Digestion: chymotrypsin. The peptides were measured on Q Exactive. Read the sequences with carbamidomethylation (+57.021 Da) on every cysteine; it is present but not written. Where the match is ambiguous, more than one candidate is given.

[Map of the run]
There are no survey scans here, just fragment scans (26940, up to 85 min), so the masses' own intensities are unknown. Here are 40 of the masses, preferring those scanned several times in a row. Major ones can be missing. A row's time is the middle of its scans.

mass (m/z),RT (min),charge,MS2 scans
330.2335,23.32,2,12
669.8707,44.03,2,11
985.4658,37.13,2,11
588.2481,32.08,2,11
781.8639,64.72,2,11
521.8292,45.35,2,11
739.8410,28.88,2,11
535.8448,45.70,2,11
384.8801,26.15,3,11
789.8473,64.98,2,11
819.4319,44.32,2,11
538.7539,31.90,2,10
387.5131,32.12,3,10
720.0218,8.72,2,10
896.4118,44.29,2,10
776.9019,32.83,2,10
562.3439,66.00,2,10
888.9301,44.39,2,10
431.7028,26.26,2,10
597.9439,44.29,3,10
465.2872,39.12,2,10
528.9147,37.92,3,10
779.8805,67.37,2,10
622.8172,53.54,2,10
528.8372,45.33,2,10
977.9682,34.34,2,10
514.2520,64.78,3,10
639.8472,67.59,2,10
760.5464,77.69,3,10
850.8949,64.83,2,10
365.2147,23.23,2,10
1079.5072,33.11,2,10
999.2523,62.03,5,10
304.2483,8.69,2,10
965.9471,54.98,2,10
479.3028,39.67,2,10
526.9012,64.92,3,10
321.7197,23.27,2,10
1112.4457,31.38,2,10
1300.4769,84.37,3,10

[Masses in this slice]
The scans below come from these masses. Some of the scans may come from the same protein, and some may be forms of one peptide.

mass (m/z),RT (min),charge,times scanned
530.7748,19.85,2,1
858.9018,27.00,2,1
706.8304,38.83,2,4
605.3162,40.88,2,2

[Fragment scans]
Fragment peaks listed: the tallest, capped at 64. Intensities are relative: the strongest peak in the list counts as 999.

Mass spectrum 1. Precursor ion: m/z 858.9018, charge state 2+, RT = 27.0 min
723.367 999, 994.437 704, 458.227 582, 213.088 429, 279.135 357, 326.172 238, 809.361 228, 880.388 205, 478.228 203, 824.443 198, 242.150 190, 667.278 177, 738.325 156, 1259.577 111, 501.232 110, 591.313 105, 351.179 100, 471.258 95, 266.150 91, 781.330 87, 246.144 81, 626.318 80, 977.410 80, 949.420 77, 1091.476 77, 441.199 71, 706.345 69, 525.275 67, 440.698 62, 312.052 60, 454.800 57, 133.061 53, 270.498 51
Possible identities:
#1 NVHSNDAAANPPAPDIN | 0.99
Ions assigned:
  133.061 y1
  246.144 y2
  458.227 y4
  626.318 y6
  723.367 y7
  351.179 b3
  667.278 b6
  738.325 b7
  809.361 b8
  880.388 b9
  440.698 b9²⁺
  994.437 b10
  1091.476 b11
  1259.577 b13
  441.199 y4-NH3
  706.345 y7-NH3
  977.410 b10-NH3
  213.088 int. PD
  266.150 int. PPA
  326.172 int. PDI
  478.228 int. PPAPD
  591.313 int. PPAPDI

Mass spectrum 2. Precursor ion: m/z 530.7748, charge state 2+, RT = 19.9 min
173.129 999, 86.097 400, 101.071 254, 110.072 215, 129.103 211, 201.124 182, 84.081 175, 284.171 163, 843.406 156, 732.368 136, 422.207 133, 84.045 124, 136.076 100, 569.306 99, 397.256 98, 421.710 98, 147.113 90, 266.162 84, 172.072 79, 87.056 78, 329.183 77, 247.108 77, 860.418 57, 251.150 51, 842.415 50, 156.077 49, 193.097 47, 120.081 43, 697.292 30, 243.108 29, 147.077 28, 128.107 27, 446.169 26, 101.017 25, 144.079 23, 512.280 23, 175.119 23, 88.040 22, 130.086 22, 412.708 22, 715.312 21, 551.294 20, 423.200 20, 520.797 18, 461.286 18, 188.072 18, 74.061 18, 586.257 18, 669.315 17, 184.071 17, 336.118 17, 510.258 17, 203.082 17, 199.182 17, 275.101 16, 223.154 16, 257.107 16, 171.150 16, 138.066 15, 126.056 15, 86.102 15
Possible identities:
#1 SIQYGDIHK | 0.99
Ions assigned:
  147.113 y1
  284.171 y2
  397.256 y3
  512.280 y4
  569.306 y5
  732.368 y6
  860.418 y7
  201.124 b2
  329.183 b3
  129.103 y1-H2O
  130.086 y1-NH3
  266.162 y2-H2O
  551.294 y5-H2O
  842.415 y7-H2O
  843.406 y7-NH3
  421.710 y7-H2O²⁺
  422.207 y7-NH3²⁺
  173.129 a2
  223.154 int. IH-CO
  251.150 int. IH
  336.118 int. YGD
  423.200 int. GDIH
  84.045 Q-NH3 immonium
  84.081 K-NH3 immonium
  86.097 L/I immonium
  88.040 D immonium
  101.071 Q immonium
  110.072 H immonium
  136.076 Y immonium

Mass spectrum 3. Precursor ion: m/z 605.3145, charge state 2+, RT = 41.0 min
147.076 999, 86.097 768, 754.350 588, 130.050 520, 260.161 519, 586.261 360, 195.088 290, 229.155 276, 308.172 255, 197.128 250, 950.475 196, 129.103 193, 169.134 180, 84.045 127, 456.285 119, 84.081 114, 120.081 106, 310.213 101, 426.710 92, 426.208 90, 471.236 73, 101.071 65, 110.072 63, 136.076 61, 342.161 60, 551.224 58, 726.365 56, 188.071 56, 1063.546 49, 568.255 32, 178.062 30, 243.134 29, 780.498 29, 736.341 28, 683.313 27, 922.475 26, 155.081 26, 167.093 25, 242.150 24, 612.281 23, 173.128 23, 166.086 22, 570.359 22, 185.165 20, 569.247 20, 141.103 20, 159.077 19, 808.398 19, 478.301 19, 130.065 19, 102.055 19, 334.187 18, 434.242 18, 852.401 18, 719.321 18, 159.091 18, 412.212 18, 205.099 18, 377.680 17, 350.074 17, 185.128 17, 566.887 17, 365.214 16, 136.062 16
Possible identities:
#1 GHLYDPAPVIQ | 0.99
Ions assigned:
  147.076 y1
  260.161 y2
  456.285 y4
  195.088 b2
  308.172 b3
  471.236 b4
  586.261 b5
  683.313 b6
  342.161 b6²⁺
  754.350 b7
  377.680 b7²⁺
  426.208 b8²⁺
  950.475 b9
  1063.546 b10
  130.050 y1-NH3
  242.150 y2-H2O
  243.134 y2-NH3
  568.255 b5-H2O
  736.341 b7-H2O
  167.093 a2
  922.475 a9
  169.134 int. PV-CO
  197.128 int. PV
  310.213 int. PVI
  478.301 int. PAPVI
  84.045 Q-NH3 immonium
  86.097 L/I immonium
  101.071 Q immonium
  110.072 H immonium
  136.076 Y immonium
  426.710 b8²⁺+i

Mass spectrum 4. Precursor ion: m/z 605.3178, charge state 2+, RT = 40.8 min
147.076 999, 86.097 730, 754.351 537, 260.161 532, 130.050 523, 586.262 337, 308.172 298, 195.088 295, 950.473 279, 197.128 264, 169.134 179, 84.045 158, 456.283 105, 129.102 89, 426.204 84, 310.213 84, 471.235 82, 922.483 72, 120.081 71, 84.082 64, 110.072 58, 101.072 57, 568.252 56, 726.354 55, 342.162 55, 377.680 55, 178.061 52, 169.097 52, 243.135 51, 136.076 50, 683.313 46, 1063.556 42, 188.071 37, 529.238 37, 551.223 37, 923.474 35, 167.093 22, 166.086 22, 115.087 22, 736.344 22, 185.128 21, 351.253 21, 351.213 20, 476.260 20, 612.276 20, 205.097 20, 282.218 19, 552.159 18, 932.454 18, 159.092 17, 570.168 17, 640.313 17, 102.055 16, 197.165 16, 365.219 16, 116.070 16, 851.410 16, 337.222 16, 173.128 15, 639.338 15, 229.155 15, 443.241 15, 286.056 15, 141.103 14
The same precursor as scan 3 and at about the same time. Recurring here: that scan's b7, b7²⁺, b8²⁺, b9, b10, y1, y2 and y4.
Possible identities:
#1 GHLYDPAPVIQ | 0.99
Ions assigned:
  147.076 y1
  260.161 y2
  456.283 y4
  195.088 b2
  308.172 b3
  471.235 b4
  586.262 b5
  683.313 b6
  342.162 b6²⁺
  754.351 b7
  377.680 b7²⁺
  851.410 b8
  426.204 b8²⁺
  950.473 b9
  1063.556 b10
  130.050 y1-NH3
  243.135 y2-NH3
  568.252 b5-H2O
  736.344 b7-H2O
  167.093 a2
  443.241 a4
  726.354 a7
  922.483 a9
  141.103 int. PA-CO
  169.097 int. PA
  169.134 int. PV-CO
  197.128 int. PV
  310.213 int. PVI
  365.219 int. PAPV
  529.238 int. HLYD
  84.045 Q-NH3 immonium
  86.097 L/I immonium
  101.072 Q immonium
  110.072 H immonium
  136.076 Y immonium

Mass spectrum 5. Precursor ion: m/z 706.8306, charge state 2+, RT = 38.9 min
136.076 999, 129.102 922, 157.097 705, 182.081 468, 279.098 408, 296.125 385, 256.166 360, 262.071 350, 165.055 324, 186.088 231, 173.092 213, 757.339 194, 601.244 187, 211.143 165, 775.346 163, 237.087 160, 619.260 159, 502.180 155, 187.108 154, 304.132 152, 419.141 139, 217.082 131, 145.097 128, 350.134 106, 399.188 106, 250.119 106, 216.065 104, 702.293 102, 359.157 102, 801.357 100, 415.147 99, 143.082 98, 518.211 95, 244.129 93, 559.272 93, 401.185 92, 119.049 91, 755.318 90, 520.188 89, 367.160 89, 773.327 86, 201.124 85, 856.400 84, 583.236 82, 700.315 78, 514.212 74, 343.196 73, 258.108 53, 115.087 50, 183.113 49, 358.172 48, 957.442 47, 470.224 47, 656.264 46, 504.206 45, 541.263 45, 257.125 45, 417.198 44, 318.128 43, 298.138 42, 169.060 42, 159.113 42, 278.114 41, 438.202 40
Possible identities:
#1 GVVSDTDTVTAANY | 0.99
Ions assigned:
  182.081 y1
  296.125 y2
  367.160 y3
  438.202 y4
  157.097 b2
  256.166 b3
  343.196 b4
  559.272 b6
  775.346 b8
  278.114 y2-H2O
  279.098 y2-NH3
  350.134 y3-NH3
  541.263 b6-H2O
  757.339 b8-H2O
  856.400 b9-H2O
  129.102 a2
  115.087 int. AA-CO
  143.082 int. AA
  145.097 int. TA-CO
  159.113 int. VS-CO
  173.092 int. TA
  183.113 int. TV-H2O
  186.088 int. AN
  187.108 int. VS
  201.124 int. TV
  217.082 int. DT
  244.129 int. TAA
  257.125 int. AAN
  318.128 int. TDT
  358.172 int. TAAN
  417.198 int. TDTV
  419.141 int. SDTD
  136.076 Y immonium

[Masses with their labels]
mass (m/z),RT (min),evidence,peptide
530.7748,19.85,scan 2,SIQYGDIHK
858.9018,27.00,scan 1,NVHSNDAAANPPAPDIN
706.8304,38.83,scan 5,GVVSDTDTVTAANY
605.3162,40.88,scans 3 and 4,GHLYDPAPVIQ